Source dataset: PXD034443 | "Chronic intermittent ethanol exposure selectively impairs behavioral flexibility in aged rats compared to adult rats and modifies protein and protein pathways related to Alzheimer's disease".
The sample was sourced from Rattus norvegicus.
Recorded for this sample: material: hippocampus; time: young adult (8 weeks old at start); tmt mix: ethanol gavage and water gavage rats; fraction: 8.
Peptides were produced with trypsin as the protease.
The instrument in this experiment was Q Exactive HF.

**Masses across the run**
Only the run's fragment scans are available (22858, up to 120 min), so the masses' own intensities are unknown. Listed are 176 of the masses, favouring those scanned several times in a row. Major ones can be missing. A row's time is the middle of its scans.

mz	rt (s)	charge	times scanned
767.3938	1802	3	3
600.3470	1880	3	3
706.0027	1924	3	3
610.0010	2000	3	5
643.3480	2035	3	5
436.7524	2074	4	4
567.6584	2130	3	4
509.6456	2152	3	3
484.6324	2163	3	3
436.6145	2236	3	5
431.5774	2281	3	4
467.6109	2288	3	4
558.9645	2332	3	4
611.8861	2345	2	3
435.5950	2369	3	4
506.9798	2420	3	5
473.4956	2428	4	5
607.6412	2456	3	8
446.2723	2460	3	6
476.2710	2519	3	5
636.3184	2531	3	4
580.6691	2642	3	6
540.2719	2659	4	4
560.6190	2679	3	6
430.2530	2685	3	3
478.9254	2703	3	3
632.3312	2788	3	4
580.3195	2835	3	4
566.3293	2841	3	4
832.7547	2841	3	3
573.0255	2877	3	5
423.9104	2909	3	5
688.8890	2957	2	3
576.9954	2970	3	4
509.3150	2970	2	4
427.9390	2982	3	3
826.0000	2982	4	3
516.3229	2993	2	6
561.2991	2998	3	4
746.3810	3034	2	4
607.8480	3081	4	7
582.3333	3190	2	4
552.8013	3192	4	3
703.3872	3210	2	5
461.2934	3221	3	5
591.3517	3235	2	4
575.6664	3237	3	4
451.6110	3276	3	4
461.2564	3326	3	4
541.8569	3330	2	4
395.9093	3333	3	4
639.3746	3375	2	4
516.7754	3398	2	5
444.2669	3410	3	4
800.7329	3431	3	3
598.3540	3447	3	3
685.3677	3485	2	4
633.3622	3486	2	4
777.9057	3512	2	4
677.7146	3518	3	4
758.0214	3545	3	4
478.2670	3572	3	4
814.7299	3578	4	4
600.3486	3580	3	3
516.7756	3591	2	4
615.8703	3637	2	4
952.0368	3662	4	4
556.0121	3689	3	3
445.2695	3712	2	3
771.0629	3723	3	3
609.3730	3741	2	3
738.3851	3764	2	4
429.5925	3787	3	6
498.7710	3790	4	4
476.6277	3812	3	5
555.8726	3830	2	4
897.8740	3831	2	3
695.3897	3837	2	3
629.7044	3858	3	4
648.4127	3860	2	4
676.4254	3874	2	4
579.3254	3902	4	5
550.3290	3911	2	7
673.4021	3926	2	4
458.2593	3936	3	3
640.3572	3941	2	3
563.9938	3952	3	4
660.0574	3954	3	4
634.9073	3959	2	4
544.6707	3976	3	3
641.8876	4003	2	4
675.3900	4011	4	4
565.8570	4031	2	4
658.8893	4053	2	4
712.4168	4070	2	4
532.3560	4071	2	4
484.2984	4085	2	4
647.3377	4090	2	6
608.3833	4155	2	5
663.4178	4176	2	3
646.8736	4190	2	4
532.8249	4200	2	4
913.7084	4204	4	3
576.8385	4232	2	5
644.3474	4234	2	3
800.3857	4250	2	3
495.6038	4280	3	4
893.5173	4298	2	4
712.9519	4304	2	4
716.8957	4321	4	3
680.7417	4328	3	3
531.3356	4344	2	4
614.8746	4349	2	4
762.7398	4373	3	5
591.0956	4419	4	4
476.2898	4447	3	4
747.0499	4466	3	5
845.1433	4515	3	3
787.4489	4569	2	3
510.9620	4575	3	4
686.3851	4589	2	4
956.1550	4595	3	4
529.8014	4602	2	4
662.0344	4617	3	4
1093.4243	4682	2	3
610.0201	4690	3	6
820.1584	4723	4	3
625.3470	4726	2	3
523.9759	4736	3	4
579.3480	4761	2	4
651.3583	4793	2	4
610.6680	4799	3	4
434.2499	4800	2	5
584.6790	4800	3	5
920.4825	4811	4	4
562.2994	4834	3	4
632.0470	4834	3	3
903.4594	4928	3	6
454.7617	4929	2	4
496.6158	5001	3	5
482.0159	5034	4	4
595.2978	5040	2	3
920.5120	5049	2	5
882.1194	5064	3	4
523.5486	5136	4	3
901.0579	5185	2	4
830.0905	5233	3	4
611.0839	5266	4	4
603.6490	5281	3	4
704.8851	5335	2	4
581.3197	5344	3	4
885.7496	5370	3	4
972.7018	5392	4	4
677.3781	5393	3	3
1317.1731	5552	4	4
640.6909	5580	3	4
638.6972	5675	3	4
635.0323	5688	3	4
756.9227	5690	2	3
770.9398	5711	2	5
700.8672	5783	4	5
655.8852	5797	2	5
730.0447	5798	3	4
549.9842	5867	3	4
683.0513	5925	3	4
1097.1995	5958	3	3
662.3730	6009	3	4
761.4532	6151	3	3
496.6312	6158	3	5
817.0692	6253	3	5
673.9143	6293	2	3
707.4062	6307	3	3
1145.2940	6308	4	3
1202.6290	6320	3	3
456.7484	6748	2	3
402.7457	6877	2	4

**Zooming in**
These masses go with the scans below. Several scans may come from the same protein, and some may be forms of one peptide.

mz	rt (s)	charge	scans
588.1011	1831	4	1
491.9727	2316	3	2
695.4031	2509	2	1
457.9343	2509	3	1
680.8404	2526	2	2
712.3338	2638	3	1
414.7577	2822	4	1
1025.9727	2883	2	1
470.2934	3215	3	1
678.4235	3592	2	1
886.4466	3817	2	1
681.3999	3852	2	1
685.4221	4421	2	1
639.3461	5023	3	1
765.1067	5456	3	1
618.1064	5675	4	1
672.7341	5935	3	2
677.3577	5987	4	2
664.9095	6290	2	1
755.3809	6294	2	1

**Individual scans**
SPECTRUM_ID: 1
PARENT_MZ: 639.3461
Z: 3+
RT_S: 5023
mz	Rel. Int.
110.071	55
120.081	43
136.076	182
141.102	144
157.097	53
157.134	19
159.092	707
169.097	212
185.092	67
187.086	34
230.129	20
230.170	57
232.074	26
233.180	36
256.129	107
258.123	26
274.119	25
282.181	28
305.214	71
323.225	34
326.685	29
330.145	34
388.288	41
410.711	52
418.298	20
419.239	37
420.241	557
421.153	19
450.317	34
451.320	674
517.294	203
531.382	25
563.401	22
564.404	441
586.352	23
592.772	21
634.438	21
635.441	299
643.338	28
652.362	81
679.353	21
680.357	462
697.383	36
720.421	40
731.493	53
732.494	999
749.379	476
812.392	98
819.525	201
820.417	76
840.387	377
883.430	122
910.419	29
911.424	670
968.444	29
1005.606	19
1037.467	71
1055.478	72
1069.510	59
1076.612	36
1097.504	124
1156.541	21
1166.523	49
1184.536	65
Putative IDs:
- [TMTpro]-DPYC[Carbamidomethyl]AWSPAIK[TMTpro] | 0.99
From: Semaphorin-4D (Sema4d, A0A8I6G5Q1)
Annotation: y4 = 732.494, immonium W = 159.092, y1 = 451.320, b5 = 911.424, b1 = 420.241, b3 = 680.357, y2 = 564.404, b4 = 840.387, y3 = 635.441, internal PA = 169.097, b2 = 517.294, y5 = 819.525, immonium Y = 136.076, internal PA-CO = 141.102, b6 = 1097.504, a5 = 883.430, internal SPA = 256.129, a4 = 812.392, a3 = 652.362, intact tag = 305.214, internal SP = 185.092, b7 = 1184.536, a6 = 1069.510, internal SP-CO = 157.097, b7-H2O = 1166.523, internal PAI = 282.181, internal C[Carbamidomethyl]A = 232.074, internal AW = 258.123, internal WS = 274.119, a7 = 1156.541, internal AW-CO = 230.129, internal PYC[Carbamidomethyl] = 421.153, y6 = 1005.606

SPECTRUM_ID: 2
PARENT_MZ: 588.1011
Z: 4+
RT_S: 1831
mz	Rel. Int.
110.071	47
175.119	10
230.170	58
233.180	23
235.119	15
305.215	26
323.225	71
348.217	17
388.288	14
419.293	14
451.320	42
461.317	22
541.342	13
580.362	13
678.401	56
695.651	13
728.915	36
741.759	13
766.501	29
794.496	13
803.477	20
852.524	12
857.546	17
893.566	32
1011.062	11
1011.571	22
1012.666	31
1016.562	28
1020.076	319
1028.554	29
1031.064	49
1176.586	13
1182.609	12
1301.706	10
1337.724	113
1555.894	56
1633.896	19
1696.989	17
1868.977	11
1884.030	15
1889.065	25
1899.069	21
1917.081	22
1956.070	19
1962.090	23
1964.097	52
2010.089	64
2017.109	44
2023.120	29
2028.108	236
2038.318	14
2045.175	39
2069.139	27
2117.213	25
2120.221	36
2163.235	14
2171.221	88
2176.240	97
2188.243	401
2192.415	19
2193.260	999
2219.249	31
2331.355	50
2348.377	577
Putative IDs:
- [TMTpro]-RPHVVGGGGTDK[TMTpro]EK[TMTpro] | 0.90
From: Serine/threonine-protein kinase MARK2 (Mark2, O08679)
Annotation: b11 = 1337.724, y10 = 1555.894, b3-NH3 = 678.401, immonium H = 110.071, y1 = 451.320, y9++ = 728.915, b5 = 893.566, y3 = 1012.666, a4 = 766.501, intact tag = 305.215, y13 = 1889.065, b1 = 461.317, b13 = 1899.069, b3++ = 348.217, y2 = 580.362, b4 = 794.496, b2-NH3 = 541.342

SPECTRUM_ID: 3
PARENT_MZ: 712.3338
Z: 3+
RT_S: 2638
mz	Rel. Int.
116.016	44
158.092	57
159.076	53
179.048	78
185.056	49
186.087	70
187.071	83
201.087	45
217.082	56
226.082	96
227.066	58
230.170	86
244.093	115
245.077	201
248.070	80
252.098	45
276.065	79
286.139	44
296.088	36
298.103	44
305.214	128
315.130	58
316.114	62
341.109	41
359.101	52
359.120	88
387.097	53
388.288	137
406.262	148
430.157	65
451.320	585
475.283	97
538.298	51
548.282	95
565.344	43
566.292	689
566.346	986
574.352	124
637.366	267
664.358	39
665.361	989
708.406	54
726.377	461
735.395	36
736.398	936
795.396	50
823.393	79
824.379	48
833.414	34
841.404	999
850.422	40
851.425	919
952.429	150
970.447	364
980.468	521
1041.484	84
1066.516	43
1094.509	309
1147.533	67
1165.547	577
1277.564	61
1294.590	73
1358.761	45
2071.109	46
Putative IDs:
- [TMTpro]-TC[Carbamidomethyl]VADENAEN[Deamidated]C[Carbamidomethyl]DK[TMTpro] | 0.99
From: Albumin (Alb, P02770)
Annotation: y4 = 841.404, b3 = 665.361, y2 = 566.346, b4 = 736.398, b5 = 851.425, b2 = 566.292, y1 = 451.320, b8 = 1165.547, b6 = 980.468, y3 = 726.377, y5 = 970.447, b7 = 1094.509, a3 = 637.366, internal DE = 245.077, y5-H2O = 952.429, b1 = 406.262, intact tag = 305.214, internal EN = 244.093, internal EN-H2O = 226.082, b2-H2O = 548.282, internal DEN = 359.120, y6 = 1041.484, internal AD = 187.071, internal N[Deamidated]C[Carbamidomethyl]-CO = 248.070, y4-H2O = 823.393, internal N[Deamidated]C[Carbamidomethyl] = 276.065, b9 = 1294.590, internal NA = 186.087, b8-H2O = 1147.533, internal ADEN = 430.157, internal ADE = 316.114, b9-NH3 = 1277.564, internal DE-H2O = 227.066, internal ENA = 315.130, internal NA-CO = 158.092, internal DE-CO = 217.082, a4 = 708.406, internal AD-CO = 159.076, a2 = 538.298, y4-NH3 = 824.379, internal AE = 201.087, internal ADE-H2O = 298.103, internal VAD = 286.139, a7 = 1066.516, internal DEN-H2O = 341.109, b5-H2O = 833.414

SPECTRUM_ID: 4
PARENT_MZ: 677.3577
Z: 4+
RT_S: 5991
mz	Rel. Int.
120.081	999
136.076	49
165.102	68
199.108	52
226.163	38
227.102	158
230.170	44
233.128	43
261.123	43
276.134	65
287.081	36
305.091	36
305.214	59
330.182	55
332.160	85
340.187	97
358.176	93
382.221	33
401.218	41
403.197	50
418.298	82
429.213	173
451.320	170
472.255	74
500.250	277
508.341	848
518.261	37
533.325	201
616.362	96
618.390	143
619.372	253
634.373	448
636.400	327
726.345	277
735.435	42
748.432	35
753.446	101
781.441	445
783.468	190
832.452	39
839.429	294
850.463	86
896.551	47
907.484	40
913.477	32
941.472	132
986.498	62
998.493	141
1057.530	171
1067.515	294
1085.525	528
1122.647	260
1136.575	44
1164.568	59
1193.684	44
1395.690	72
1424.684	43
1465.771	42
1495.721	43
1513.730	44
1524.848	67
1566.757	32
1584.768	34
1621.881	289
Putative IDs:
- [TMTpro]-LDTFC[Carbamidomethyl]GSPPYAAPELFQGK[TMTpro] | 0.99
From: Serine/threonine-protein kinase MARK2 (Mark2, O08679) (or a close relative)
Annotation: immonium F = 120.081, y2 = 508.341, b7 = 1085.525, b3 = 634.373, b4 = 781.441, y3 = 636.400, b7-H2O = 1067.515, y12 = 1621.881, internal PPYAA = 500.250, y7 = 1122.647, y3-NH3 = 619.372, b2 = 533.325, y4 = 783.468, internal PPYA = 429.213, a7 = 1057.530, y1 = 451.320, internal PE = 227.102, y3-H2O = 618.390, b6 = 998.493, b5 = 941.472, a4 = 753.446, internal PEL = 340.187, b3-H2O = 616.362, internal PPY = 358.176, internal PYA = 332.160, b1 = 418.298, y11 = 1524.848, internal FQ = 276.134, intact tag = 305.214, b8-H2O = 1164.568, internal PE-CO = 199.108, internal PYAA = 403.197, immonium Y = 136.076, y5 = 896.551, b11 = 1513.730, y8 = 1193.684, internal PY = 261.123, b11-H2O = 1495.721, b10-H2O = 1424.684, internal PY-CO = 233.128, y1++ = 226.163, internal ELFQ = 518.261, internal C[Carbamidomethyl]GS = 305.091, internal C[Carbamidomethyl]GS-H2O = 287.081, b12 = 1584.768, a5 = 913.477, b12-H2O = 1566.757

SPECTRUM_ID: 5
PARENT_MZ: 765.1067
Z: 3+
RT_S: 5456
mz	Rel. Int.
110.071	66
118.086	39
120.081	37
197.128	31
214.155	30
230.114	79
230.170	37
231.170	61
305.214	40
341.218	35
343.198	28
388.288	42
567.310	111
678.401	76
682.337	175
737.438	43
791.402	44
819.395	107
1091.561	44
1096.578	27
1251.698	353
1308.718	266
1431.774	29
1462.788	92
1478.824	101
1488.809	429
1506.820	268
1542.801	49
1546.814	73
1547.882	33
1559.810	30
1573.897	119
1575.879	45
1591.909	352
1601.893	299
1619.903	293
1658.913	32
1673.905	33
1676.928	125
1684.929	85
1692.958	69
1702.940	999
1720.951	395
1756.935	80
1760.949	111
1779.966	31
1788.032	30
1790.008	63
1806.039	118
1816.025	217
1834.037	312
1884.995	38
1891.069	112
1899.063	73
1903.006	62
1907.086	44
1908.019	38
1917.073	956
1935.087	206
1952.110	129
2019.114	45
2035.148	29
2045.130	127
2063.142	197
Putative IDs:
- [TMTpro]-FDDHK[TMTpro]GPTITLTQIV | 0.99
From: ATPase H+ transporting accessory protein 1 (Atp6ap1, A0A8I6ADV4)
Annotation: b10-H2O = 1702.940, b12-H2O = 1917.073, b8-H2O = 1488.809, b10 = 1720.951, b5 = 1251.698, a9 = 1591.909, b11 = 1834.037, b9-H2O = 1601.893, b9 = 1619.903, b8 = 1506.820, b6 = 1308.718, b11-H2O = 1816.025, b12 = 1935.087, b13 = 2063.142, b3 = 682.337, b13-H2O = 2045.130, a11 = 1806.039, b2 = 567.310, b4 = 819.395, a8 = 1478.824, internal TQ = 230.114, a10 = 1692.958, immonium H = 110.071, y2 = 231.170, a4 = 791.402, a12 = 1907.086, intact tag = 305.214, y1 = 118.086, immonium F = 120.081, y3-H2O = 341.218, a13 = 2035.148, internal LTQ = 343.198

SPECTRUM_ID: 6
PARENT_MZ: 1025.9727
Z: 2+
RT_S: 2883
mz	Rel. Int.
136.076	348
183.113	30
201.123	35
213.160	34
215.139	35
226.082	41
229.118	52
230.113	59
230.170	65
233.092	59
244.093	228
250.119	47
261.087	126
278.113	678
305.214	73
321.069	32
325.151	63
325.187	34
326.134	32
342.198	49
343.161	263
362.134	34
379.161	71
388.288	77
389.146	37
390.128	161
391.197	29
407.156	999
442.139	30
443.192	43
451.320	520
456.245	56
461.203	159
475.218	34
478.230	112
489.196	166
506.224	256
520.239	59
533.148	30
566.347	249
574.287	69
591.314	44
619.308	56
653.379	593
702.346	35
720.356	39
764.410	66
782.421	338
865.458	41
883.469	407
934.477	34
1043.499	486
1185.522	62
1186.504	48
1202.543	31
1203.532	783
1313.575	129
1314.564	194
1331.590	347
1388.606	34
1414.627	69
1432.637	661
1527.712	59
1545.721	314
Putative IDs:
- YNEVLTQC[Carbamidomethyl]C[Carbamidomethyl]TESDK[TMTpro] | 0.99
From: Albumin (Alb, P02770)
Annotation: b3 = 407.156, y7 = 1203.532, b2 = 278.113, y9 = 1432.637, y3 = 653.379, y1 = 451.320, y6 = 1043.499, y5 = 883.469, immonium Y = 136.076, y8 = 1331.590, y4 = 782.421, y10 = 1545.721, internal NEV = 343.161, b4 = 506.224, y2 = 566.347, internal NE = 244.093, y8-NH3 = 1314.564, b4-NH3 = 489.196, b3-NH3 = 390.128, y8-H2O = 1313.575, b2-NH3 = 261.087, a4 = 478.230, intact tag = 305.214, a3 = 379.161, y9-H2O = 1414.627, y4-H2O = 764.410, internal NEV-H2O = 325.151, y7-H2O = 1185.522, internal TQ = 230.113, y10-H2O = 1527.712, b5 = 619.308, internal NEVL = 456.245, internal EV = 229.118, y7-NH3 = 1186.504, a2 = 250.119, a5 = 591.314, internal NE-H2O = 226.082, y5-H2O = 865.458, b6 = 720.356, b3-H2O = 389.146, internal LT = 215.139, internal EV-CO = 201.123, b6-H2O = 702.346, internal VL = 213.160, internal C[Carbamidomethyl]C[Carbamidomethyl] = 321.069

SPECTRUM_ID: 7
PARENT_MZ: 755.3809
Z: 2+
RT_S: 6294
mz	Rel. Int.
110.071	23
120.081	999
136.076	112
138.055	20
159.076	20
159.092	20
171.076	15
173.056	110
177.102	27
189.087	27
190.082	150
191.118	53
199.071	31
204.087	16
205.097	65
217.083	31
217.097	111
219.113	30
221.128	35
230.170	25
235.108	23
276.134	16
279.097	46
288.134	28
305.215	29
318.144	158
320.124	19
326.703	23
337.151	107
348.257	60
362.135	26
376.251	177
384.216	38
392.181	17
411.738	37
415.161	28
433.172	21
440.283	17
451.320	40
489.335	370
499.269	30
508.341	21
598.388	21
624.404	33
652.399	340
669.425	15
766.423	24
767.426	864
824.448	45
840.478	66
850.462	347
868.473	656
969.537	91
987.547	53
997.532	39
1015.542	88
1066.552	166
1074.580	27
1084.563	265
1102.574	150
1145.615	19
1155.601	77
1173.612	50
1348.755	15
Putative IDs:
- [TMTpro]-ALYDTFSAFGN | 0.99
From: Polyadenylate-binding protein 1 (Pabpc1, Q9EPH8)
Annotation: immonium F = 120.081, b4 = 767.426, b5 = 868.473, b2 = 489.335, b5-H2O = 850.462, b3 = 652.399, b7-H2O = 1084.563, b1 = 376.251, b7 = 1102.574, y2 = 190.082, immonium Y = 136.076, internal FS-H2O = 217.097, y2-NH3 = 173.056, y3 = 337.151, b6 = 1015.542, b8-H2O = 1155.601, a5 = 840.478, internal FG = 205.097, a1 = 348.257, a6 = 987.547, internal AF-CO = 191.118, b8 = 1173.612, internal YD = 279.097, b6-H2O = 997.532, a3 = 624.404, internal DT = 217.083, internal DT-H2O = 199.071, internal AF = 219.113, intact tag = 305.215, internal FG-CO = 177.102, a7 = 1074.580, internal DT-CO = 189.087, internal FS = 235.108, internal SA = 159.076, y3-NH3 = 320.124, a8 = 1145.615, internal LYD = 392.181, internal AFG = 276.134

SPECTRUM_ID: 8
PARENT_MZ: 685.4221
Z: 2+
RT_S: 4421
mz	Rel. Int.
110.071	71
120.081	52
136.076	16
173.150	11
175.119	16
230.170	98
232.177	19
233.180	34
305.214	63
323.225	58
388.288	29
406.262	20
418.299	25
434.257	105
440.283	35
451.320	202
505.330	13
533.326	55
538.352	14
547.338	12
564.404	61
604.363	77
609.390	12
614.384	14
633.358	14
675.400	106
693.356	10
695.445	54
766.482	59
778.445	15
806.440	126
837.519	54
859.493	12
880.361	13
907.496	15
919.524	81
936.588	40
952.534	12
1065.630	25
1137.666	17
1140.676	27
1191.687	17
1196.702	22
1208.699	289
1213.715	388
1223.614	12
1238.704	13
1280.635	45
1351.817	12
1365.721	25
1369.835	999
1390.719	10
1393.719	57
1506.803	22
Putative IDs:
- [TMTpro]-EVAAMLK[TMTpro] | 0.99
From: KIAA0319 like (Kiaa0319l, A0A8I6APE1)
Annotation: precursor = 1369.835, y1 = 451.320, b5 = 806.440, b4 = 675.400, b1 = 434.257, b6 = 919.524, b3 = 604.363, intact tag = 305.214, y2 = 564.404, y4 = 766.482, b2 = 533.326, y5 = 837.519, y3 = 695.445, y6 = 936.588, a1 = 406.262, a5 = 778.445, a2 = 505.330

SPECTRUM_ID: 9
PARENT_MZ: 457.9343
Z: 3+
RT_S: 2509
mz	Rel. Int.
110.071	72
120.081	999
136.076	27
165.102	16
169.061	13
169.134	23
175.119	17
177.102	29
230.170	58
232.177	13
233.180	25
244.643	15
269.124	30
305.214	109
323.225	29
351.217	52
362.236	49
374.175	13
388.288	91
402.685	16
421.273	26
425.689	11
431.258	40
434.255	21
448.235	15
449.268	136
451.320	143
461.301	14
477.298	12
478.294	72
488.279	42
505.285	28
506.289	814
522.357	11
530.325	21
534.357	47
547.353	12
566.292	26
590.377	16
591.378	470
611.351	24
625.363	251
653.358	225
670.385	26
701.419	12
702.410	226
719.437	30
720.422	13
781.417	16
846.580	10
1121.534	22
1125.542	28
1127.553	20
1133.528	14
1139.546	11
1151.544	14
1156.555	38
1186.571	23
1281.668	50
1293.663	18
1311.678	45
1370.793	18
Putative IDs:
- [TMTpro]-GSGFQGT[Dehydrated]K[TMTpro] | 0.90
From: A-type potassium channel modulatory protein DPP6 (Dpp6, P46101)
Annotation: immonium F = 120.081, b3 = 506.289, y3 = 591.378, a4 = 625.363, y4-NH3 = 702.410, b4 = 653.358, y1 = 451.320, b2 = 449.268, intact tag = 305.214, a3 = 478.294, y4-H2O++ = 351.217, b1 = 362.236, y2 = 534.357, b3-H2O = 488.279, b2-H2O = 431.258, internal QGT[Dehydrated] = 269.124, y4 = 719.437, a2 = 421.273, b5 = 781.417, y4-H2O = 701.419

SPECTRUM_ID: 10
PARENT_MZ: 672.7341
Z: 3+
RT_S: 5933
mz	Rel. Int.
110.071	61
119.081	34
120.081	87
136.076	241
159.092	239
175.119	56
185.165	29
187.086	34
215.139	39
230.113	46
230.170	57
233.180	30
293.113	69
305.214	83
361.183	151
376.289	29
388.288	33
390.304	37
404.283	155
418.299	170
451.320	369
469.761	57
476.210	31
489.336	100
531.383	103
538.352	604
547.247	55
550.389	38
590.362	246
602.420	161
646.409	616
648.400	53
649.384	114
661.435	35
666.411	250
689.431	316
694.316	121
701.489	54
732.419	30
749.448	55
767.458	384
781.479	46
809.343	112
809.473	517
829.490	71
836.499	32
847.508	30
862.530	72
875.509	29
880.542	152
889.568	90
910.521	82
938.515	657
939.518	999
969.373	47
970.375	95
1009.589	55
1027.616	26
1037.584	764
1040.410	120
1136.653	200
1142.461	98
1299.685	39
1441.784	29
Putative IDs:
- [TMTpro]-ILDYEVVLTQSK[TMTpro] | 0.99
From: Interleukin-6 receptor subunit beta (Il6st, P40190)
Annotation: b6 = 1037.584, b5 = 938.515, b3 = 646.409, y2 = 538.352, b4 = 809.473, y4 = 767.458, y1 = 451.320, y3 = 666.411, immonium Y = 136.076, b7 = 1136.653, b1 = 418.299, y5 = 880.542, y3-NH3 = 649.384, b2 = 531.383, intact tag = 305.214, a5 = 910.521, y5-H2O = 862.530, internal YE = 293.113, a6 = 1009.589, y4-H2O = 749.448, y3-H2O = 648.400, a4 = 781.479, internal TQ = 230.113, internal LT = 215.139, a1 = 390.304
Likely also present: [TMTpro]-VWVWTAC[Carbamidomethyl]DFADGER [z=3] - y1 = 175.119, y3 = 361.183, y4 = 476.210, y5 = 547.247, b2 = 590.362, b3 = 689.431, y6 = 694.316, y7 = 809.343, b4 = 875.509, y8 = 969.373, y9 = 1040.410

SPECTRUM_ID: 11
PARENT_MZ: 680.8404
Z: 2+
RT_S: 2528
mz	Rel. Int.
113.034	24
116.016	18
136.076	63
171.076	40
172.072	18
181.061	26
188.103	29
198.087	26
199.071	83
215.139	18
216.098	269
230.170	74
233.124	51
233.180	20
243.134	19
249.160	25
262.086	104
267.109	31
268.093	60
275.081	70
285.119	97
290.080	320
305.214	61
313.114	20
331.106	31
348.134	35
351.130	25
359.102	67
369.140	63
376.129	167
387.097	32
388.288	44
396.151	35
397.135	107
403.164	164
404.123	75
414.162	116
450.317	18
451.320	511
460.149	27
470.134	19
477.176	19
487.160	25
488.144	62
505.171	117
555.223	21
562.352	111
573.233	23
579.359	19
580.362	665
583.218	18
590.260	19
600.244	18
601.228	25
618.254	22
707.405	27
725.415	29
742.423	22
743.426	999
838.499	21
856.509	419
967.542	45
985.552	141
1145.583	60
Putative IDs:
- TNC[Carbamidomethyl]ELYEK[TMTpro] | 0.99
From: Albumin (Alb, P02770)
Annotation: y3 = 743.426, y2 = 580.362, y1 = 451.320, y4 = 856.509, internal C[Carbamidomethyl]E = 290.080, b2 = 216.098, b3 = 376.129, internal C[Carbamidomethyl]EL = 403.164, y5 = 985.552, b4 = 505.171, y2-H2O = 562.352, internal C[Carbamidomethyl]E-CO = 262.086, b2-NH3 = 199.071, internal NC[Carbamidomethyl]E = 404.123, internal NC[Carbamidomethyl] = 275.081, b3-NH3 = 359.102, immonium Y = 136.076, b4-NH3 = 488.144, intact tag = 305.214, y6 = 1145.583, y5-H2O = 967.542, a3 = 348.134, a2 = 188.103, y3-H2O = 725.415, b2-H2O = 198.087, b4-H2O = 487.160, b5-NH3 = 601.228, b5 = 618.254, y4-H2O = 838.499, a4 = 477.176, a5 = 590.260, internal EL = 243.134, internal EL-CO = 215.139, b5-H2O = 600.244

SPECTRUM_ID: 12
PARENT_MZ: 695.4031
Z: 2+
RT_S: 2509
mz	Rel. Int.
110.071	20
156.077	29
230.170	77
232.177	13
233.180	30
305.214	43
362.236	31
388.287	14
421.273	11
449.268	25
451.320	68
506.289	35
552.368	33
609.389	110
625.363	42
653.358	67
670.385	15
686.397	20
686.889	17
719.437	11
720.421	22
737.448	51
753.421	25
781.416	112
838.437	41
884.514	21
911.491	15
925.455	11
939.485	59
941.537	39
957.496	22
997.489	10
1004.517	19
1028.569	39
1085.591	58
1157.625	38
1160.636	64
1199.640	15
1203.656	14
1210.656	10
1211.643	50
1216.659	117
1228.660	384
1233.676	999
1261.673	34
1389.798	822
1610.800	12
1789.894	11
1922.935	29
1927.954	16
Relative to scan 9, this peptide measures about 18.01 Da heavier. The peaks in common include scan 9's b1, b2, b3, b4, b5 and y1. Moved by the same mass: that scan's y2 to 552.368, y3 to 609.389, y4 to 737.448.
Putative IDs:
- [TMTpro]-GSGFQGTK[TMTpro] | 0.99
From: A-type potassium channel modulatory protein DPP6 (Dpp6, P46101)
Annotation: precursor = 1389.798, b5 = 781.416, y3 = 609.389, y1 = 451.320, b4 = 653.358, b7 = 939.485, y4 = 737.448, intact tag = 305.214, a4 = 625.363, b6 = 838.437, y7 = 1028.569, y6 = 941.537, b3 = 506.289, y2 = 552.368, b1 = 362.236, a5 = 753.421, b2 = 449.268, y4-NH3 = 720.421, y5 = 884.514, precursor-H2O++ = 686.397, precursor-NH3++ = 686.889, a7 = 911.491, a2 = 421.273, y4-H2O = 719.437

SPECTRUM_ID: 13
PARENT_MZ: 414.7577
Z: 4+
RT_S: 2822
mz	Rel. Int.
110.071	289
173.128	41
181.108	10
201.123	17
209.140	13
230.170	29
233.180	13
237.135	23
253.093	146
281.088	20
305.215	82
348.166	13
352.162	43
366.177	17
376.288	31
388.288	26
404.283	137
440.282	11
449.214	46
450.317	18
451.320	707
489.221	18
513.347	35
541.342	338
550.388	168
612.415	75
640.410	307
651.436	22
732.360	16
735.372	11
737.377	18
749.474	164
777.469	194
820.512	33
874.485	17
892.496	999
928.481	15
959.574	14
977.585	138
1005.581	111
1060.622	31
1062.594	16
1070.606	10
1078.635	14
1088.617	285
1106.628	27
Putative IDs:
- [TMTpro]-VHVHDLTVK[TMTpro] | 0.99
From: WD and tetratricopeptide repeats protein 1 (Wdtc1, A6ISW4)
Annotation: b5 = 892.496, y1 = 451.320, b2 = 541.342, b3 = 640.410, immonium H = 110.071, b7-H2O = 1088.617, b4 = 777.469, y2 = 550.388, a4 = 749.474, internal HD = 253.093, a6 = 977.585, b1 = 404.283, b6 = 1005.581, intact tag = 305.215, a3 = 612.415, internal VHD = 352.162, internal TV-CO = 173.128, a2 = 513.347, a1 = 376.288, b7 = 1106.628, internal HV = 237.135, y3 = 651.436, internal HVHD = 489.221, internal HDL = 366.177, b5-H2O = 874.485, internal TV = 201.123, a7 = 1078.635, internal HV-CO = 209.140

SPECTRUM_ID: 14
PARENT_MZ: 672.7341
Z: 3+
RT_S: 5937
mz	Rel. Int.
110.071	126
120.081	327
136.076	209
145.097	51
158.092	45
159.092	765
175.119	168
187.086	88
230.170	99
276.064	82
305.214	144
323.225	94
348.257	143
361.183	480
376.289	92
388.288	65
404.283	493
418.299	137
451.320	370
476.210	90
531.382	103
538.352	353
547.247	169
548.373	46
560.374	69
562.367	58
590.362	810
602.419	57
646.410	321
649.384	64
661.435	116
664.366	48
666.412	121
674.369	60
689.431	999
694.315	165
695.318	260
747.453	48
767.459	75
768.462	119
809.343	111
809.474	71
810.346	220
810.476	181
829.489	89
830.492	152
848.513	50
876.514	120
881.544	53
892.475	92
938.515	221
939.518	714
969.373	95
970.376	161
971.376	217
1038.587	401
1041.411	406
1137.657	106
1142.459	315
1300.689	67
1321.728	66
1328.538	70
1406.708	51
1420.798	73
Same precursor as scan 10 and at about the same time. Recurring here: that scan's b2, b3, b4, b5, y1, y2, y3 and y4.
Putative IDs:
- [TMTpro]-ILDYEVVLTQSK[TMTpro] | 0.99
From: Interleukin-6 receptor subunit beta (Il6st, P40190)
Annotation: y1 = 451.320, y2 = 538.352, b3 = 646.410, b5 = 938.515, immonium Y = 136.076, intact tag = 305.214, b1 = 418.299, y3 = 666.412, b2 = 531.382, y4 = 767.459, b4 = 809.474, y3-NH3 = 649.384
Likely also present: [TMTpro]-VWVWTAC[Carbamidomethyl]DFADGER [z=3] - y1 = 175.119, y3 = 361.183, y4 = 476.210, y5 = 547.247, b2 = 590.362, b3 = 689.431, y6 = 694.315, y7 = 809.343, y8 = 969.373

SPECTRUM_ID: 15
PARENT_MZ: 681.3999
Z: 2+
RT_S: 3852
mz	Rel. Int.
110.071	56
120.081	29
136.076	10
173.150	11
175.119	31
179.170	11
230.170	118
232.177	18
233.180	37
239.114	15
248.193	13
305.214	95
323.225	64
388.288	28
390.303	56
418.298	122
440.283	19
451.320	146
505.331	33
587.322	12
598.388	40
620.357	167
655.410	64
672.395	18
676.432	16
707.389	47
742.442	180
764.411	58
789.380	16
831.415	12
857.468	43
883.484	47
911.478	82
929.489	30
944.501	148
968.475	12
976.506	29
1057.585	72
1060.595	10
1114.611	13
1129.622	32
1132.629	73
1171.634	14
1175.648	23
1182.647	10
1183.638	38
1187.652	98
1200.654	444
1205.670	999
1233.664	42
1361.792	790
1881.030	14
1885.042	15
Putative IDs:
- [TMTpro]-LSDSGFK[TMTpro] | 0.99
From: Fibronectin (Fn1, P04937)
Annotation: precursor = 1361.792, y4 = 742.442, b3 = 620.357, y6 = 944.501, y1 = 451.320, b1 = 418.298, intact tag = 305.214, b6 = 911.478, y3 = 655.410, b5 = 764.411, a1 = 390.303, b4 = 707.389, a6 = 883.484, y5 = 857.468, y2 = 598.388, b2 = 505.331, immonium F = 120.081, precursor-H2O++ = 672.395

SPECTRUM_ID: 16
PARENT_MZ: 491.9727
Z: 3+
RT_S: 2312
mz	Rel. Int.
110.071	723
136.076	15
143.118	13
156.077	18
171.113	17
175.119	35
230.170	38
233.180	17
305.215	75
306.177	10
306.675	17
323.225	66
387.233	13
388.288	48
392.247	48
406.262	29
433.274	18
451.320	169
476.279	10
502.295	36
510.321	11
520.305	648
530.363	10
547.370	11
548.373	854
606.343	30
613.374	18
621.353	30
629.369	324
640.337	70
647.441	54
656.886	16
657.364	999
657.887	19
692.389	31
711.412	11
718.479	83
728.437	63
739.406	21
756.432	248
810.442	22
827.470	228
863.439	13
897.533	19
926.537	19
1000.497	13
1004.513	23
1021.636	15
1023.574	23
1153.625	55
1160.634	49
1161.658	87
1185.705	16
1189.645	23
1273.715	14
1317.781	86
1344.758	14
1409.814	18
Putative IDs:
- [TMTpro]-TNHVAVPK[TMTpro] | 0.99
From: Interleukin-6 receptor subunit beta (Il6st, P40190)
Annotation: b3 = 657.364, y2 = 548.373, immonium H = 110.071, b2 = 520.305, a3 = 629.369, b4 = 756.432, b5 = 827.470, y1 = 451.320, y4 = 718.479, intact tag = 305.215, b3-NH3 = 640.337, a4 = 728.437, y3 = 647.441, b2-H2O = 502.295, b1 = 406.262, b5-NH3 = 810.442, b4-NH3 = 739.406, b6 = 926.537, internal VA = 171.113, internal VA-CO = 143.118, y2-H2O = 530.363

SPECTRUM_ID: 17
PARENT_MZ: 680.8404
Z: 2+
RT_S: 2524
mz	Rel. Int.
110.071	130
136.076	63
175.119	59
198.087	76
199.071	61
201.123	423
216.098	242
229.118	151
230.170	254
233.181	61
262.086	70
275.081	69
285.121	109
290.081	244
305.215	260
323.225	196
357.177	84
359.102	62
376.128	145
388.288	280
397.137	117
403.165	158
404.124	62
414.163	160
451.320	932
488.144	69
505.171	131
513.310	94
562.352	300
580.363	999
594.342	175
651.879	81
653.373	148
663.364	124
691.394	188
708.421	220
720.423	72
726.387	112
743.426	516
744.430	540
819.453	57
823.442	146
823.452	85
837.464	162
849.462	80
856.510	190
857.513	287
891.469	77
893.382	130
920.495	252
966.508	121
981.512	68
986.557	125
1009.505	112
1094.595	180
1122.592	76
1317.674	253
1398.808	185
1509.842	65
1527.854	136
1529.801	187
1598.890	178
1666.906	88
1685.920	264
The same precursor as scan 11 and at about the same time. The peaks in common include scan 11's b2, b3, b4, y1, y2, y3 and y4.
Putative IDs:
- TNC[Carbamidomethyl]ELYEK[TMTpro] | 0.99
From: Albumin (Alb, P02770)
Annotation: y2 = 580.363, y1 = 451.320, y3 = 743.426, y2-H2O = 562.352, intact tag = 305.215, b2 = 216.098, y4 = 856.510, internal C[Carbamidomethyl]EL = 403.165, b3 = 376.128, b4 = 505.171, b2-H2O = 198.087, b4-NH3 = 488.144, immonium Y = 136.076, b3-NH3 = 359.102, internal NC[Carbamidomethyl]E = 404.124, b2-NH3 = 199.071

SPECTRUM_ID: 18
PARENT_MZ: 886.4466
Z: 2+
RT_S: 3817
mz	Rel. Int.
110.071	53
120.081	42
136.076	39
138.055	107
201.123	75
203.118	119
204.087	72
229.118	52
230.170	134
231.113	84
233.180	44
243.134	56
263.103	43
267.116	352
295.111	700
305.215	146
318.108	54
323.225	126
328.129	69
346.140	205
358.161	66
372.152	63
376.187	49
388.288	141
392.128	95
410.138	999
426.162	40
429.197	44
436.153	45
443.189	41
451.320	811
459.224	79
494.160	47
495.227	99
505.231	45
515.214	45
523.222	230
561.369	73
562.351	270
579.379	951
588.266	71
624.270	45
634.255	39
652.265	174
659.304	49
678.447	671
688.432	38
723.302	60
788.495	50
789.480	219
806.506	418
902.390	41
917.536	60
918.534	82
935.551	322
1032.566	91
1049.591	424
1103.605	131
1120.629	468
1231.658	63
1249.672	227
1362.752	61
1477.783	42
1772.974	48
Putative IDs:
- M[Oxidation]FDLEANEQVQK[TMTpro] | 0.99
From: A-type potassium channel modulatory protein DPP6 (Dpp6, P46101)
Annotation: b3 = 410.138, y2 = 579.379, y1 = 451.320, b2 = 295.111, y3 = 678.447, y7 = 1120.629, y6 = 1049.591, y4 = 806.506, a2 = 267.116, y5 = 935.551, y2-NH3 = 562.351, b4 = 523.222, y8 = 1249.672, y4-NH3 = 789.480, b3-CH4SO = 346.140, b5 = 652.265, intact tag = 305.215, y7-NH3 = 1103.605, a4 = 495.227, b3-H2O = 392.128, y6-NH3 = 1032.566, b2-CH4SO = 231.113, b4-CH4SO = 459.224, internal DL-CO = 201.123, y2-H2O = 561.369, b5-CH4SO = 588.266, internal DLE = 358.161, y8-H2O = 1231.658, internal NEQ = 372.152, y9 = 1362.752, y5-H2O = 917.536, b6 = 723.302, internal LE = 243.134, internal DL = 229.118, y4-H2O = 788.495, b6-CH4SO = 659.304, internal FDL = 376.187, a5 = 624.270, internal FDLE = 505.231, internal DLEA = 429.197, internal FD = 263.103, y10 = 1477.783, immonium F = 120.081, internal ANEQ = 443.189, b8-CH4SO = 902.390, b5-H2O = 634.255

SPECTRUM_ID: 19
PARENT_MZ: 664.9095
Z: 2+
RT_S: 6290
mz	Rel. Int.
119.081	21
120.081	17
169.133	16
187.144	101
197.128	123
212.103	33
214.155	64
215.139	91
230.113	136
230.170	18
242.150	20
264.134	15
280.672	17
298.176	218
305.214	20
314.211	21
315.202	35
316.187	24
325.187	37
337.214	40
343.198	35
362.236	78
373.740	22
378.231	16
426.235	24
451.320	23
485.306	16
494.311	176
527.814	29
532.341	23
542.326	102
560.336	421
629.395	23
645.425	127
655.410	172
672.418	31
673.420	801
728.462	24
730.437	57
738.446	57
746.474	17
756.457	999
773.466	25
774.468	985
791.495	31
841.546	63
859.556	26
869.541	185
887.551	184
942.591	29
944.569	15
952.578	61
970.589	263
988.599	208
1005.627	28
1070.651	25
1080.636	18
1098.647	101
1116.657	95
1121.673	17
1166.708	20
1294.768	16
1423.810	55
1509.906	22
Putative IDs: no reliable match

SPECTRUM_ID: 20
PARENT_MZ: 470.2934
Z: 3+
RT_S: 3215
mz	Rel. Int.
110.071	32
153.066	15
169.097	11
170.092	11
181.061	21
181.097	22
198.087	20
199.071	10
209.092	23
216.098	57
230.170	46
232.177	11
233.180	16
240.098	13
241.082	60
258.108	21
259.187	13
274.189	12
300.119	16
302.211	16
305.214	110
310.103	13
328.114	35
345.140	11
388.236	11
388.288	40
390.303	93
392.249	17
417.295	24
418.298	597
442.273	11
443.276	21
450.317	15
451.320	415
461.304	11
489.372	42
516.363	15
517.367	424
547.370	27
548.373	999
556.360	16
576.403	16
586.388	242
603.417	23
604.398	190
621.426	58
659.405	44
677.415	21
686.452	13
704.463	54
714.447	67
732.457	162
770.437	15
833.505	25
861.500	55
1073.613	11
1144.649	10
Putative IDs:
- [TMTpro]-LVSQEPK[TMTpro] | 0.99
From: DNA damage-binding protein 1 (Ddb1, Q9ESW0) (or a close relative)
Annotation: y2 = 548.373, b1 = 418.298, b2 = 517.367, y1 = 451.320, b3-H2O = 586.388, b3 = 604.398, b4 = 732.457, intact tag = 305.214, a1 = 390.303, b4-H2O = 714.447, internal SQ = 216.098, b5 = 861.500, a4 = 704.463, y3-H2O = 659.405, a2 = 489.372, a5 = 833.505, y3 = 677.415, internal QE = 258.108, internal SQ-H2O = 198.087, a3 = 576.403, internal QE-H2O = 240.098, internal SQE = 345.140

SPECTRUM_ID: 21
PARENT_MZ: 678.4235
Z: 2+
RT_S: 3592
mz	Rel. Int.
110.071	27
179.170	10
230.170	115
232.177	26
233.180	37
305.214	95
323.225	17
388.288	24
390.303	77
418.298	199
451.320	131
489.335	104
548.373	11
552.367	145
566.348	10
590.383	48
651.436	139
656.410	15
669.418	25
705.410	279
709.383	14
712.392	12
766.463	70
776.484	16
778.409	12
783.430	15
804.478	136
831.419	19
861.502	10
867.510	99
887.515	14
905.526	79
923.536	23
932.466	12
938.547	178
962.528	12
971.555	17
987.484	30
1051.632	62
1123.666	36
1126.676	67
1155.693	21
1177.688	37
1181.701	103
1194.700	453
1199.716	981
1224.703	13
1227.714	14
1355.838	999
Putative IDs:
- [TMTpro]-LATDVTK[TMTpro] | 0.99
From: Albumin (Alb, P02770)
Annotation: precursor = 1355.838, b4 = 705.410, b1 = 418.298, y6 = 938.547, y2 = 552.367, y3 = 651.436, b5 = 804.478, y1 = 451.320, b2 = 489.335, y5 = 867.510, intact tag = 305.214, b6 = 905.526, a1 = 390.303, y4 = 766.463, b3 = 590.383, precursor-H2O++ = 669.418, a5 = 776.484, b6-H2O = 887.515

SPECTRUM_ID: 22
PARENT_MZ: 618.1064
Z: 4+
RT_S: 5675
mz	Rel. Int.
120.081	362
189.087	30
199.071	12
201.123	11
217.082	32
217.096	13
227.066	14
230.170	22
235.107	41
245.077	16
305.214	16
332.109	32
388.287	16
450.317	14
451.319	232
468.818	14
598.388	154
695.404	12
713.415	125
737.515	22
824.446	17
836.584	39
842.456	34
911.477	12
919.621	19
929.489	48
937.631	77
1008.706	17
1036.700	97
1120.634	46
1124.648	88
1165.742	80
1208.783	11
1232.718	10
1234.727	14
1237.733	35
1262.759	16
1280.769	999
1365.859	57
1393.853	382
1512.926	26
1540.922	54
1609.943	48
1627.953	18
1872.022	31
Putative IDs:
- [TMTpro]-K[TMTpro]VTVEDLFSEDFK[TMTpro] | 0.99
From: A-type potassium channel modulatory protein DPP6 (Dpp6, P46101)
Annotation: b6 = 1280.769, b7 = 1393.853, immonium F = 120.081, y1 = 451.319, y2 = 598.388, y3 = 713.415, b4 = 1036.700, b5 = 1165.742, b3 = 937.631, a7 = 1365.859, b8 = 1540.922, y5 = 929.489, b9-H2O = 1609.943, internal FS = 235.107, b2 = 836.584, y4 = 842.456, internal SED = 332.109, internal SE = 217.082, b11 = 1872.022, internal SE-CO = 189.087, a8 = 1512.926, b1 = 737.515, b3-H2O = 919.621, b9 = 1627.953, y4-H2O = 824.446, a4 = 1008.706, b6-H2O = 1262.759, intact tag = 305.214, internal ED = 245.077, internal ED-H2O = 227.066, internal FS-H2O = 217.096, internal SE-H2O = 199.071, y5-H2O = 911.477, y3-H2O = 695.404, internal VT = 201.123

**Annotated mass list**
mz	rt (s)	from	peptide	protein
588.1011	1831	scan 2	[TMTpro]-RPHVVGGGGTDK[TMTpro]EK[TMTpro]	Mark2
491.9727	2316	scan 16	[TMTpro]-TNHVAVPK[TMTpro]	Il6st
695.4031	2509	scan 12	[TMTpro]-GSGFQGTK[TMTpro]	Dpp6
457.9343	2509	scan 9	[TMTpro]-GSGFQGT[Dehydrated]K[TMTpro]	Dpp6
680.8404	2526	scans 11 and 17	TNC[Carbamidomethyl]ELYEK[TMTpro]	Alb
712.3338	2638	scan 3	[TMTpro]-TC[Carbamidomethyl]VADENAEN[Deamidated]C[Carbamidomethyl]DK[TMTpro]	Alb
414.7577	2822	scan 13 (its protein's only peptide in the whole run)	[TMTpro]-VHVHDLTVK[TMTpro]	Wdtc1 (rests on one peptide)
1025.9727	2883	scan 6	YNEVLTQC[Carbamidomethyl]C[Carbamidomethyl]TESDK[TMTpro]	Alb
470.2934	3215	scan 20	[TMTpro]-LVSQEPK[TMTpro]	Ddb1 (or a close relative)
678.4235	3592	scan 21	[TMTpro]-LATDVTK[TMTpro]	Alb
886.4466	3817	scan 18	M[Oxidation]FDLEANEQVQK[TMTpro]	Dpp6
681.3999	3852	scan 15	[TMTpro]-LSDSGFK[TMTpro]	Fn1
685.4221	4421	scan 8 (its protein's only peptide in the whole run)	[TMTpro]-EVAAMLK[TMTpro]	KIAA0319 like (A0A8I6APE1) (rests on one peptide)
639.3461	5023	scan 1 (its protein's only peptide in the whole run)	[TMTpro]-DPYC[Carbamidomethyl]AWSPAIK[TMTpro]	Sema4d (rests on one peptide)
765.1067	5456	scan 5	[TMTpro]-FDDHK[TMTpro]GPTITLTQIV	Atp6ap1
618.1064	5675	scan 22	[TMTpro]-K[TMTpro]VTVEDLFSEDFK[TMTpro]	Dpp6
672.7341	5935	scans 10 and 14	[TMTpro]-ILDYEVVLTQSK[TMTpro]	Il6st
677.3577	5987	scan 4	[TMTpro]-LDTFC[Carbamidomethyl]GSPPYAAPELFQGK[TMTpro]	Mark2 (or a close relative)
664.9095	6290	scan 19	unlabelled	-
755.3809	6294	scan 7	[TMTpro]-ALYDTFSAFGN	Pabpc1

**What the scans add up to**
- Scans 2 and 4: 2 peptides of Serine/threonine-protein kinase MARK2 (Mark2, O08679). These scans cover residues 206-224 and 603-616 of its 722 residues. 1 of the peptides could also come from a close relative.
- Scans 3, 6, 11, 17 and 21: 4 peptides of Albumin (Alb, P02770). These scans cover residues 76-88, 185-198, 258-264 and 414-421 of its 608 residues.
- Scans 9, 12, 18 and 22: 3 peptides of A-type potassium channel modulatory protein DPP6 (Dpp6, P46101). These scans cover residues 124-136, 567-578 and 658-665 of its 859 residues.
- Scans 10, 14 and 16: 2 peptides of Interleukin-6 receptor subunit beta (Il6st, P40190). These scans cover residues 69-76 and 362-373 of its 918 residues.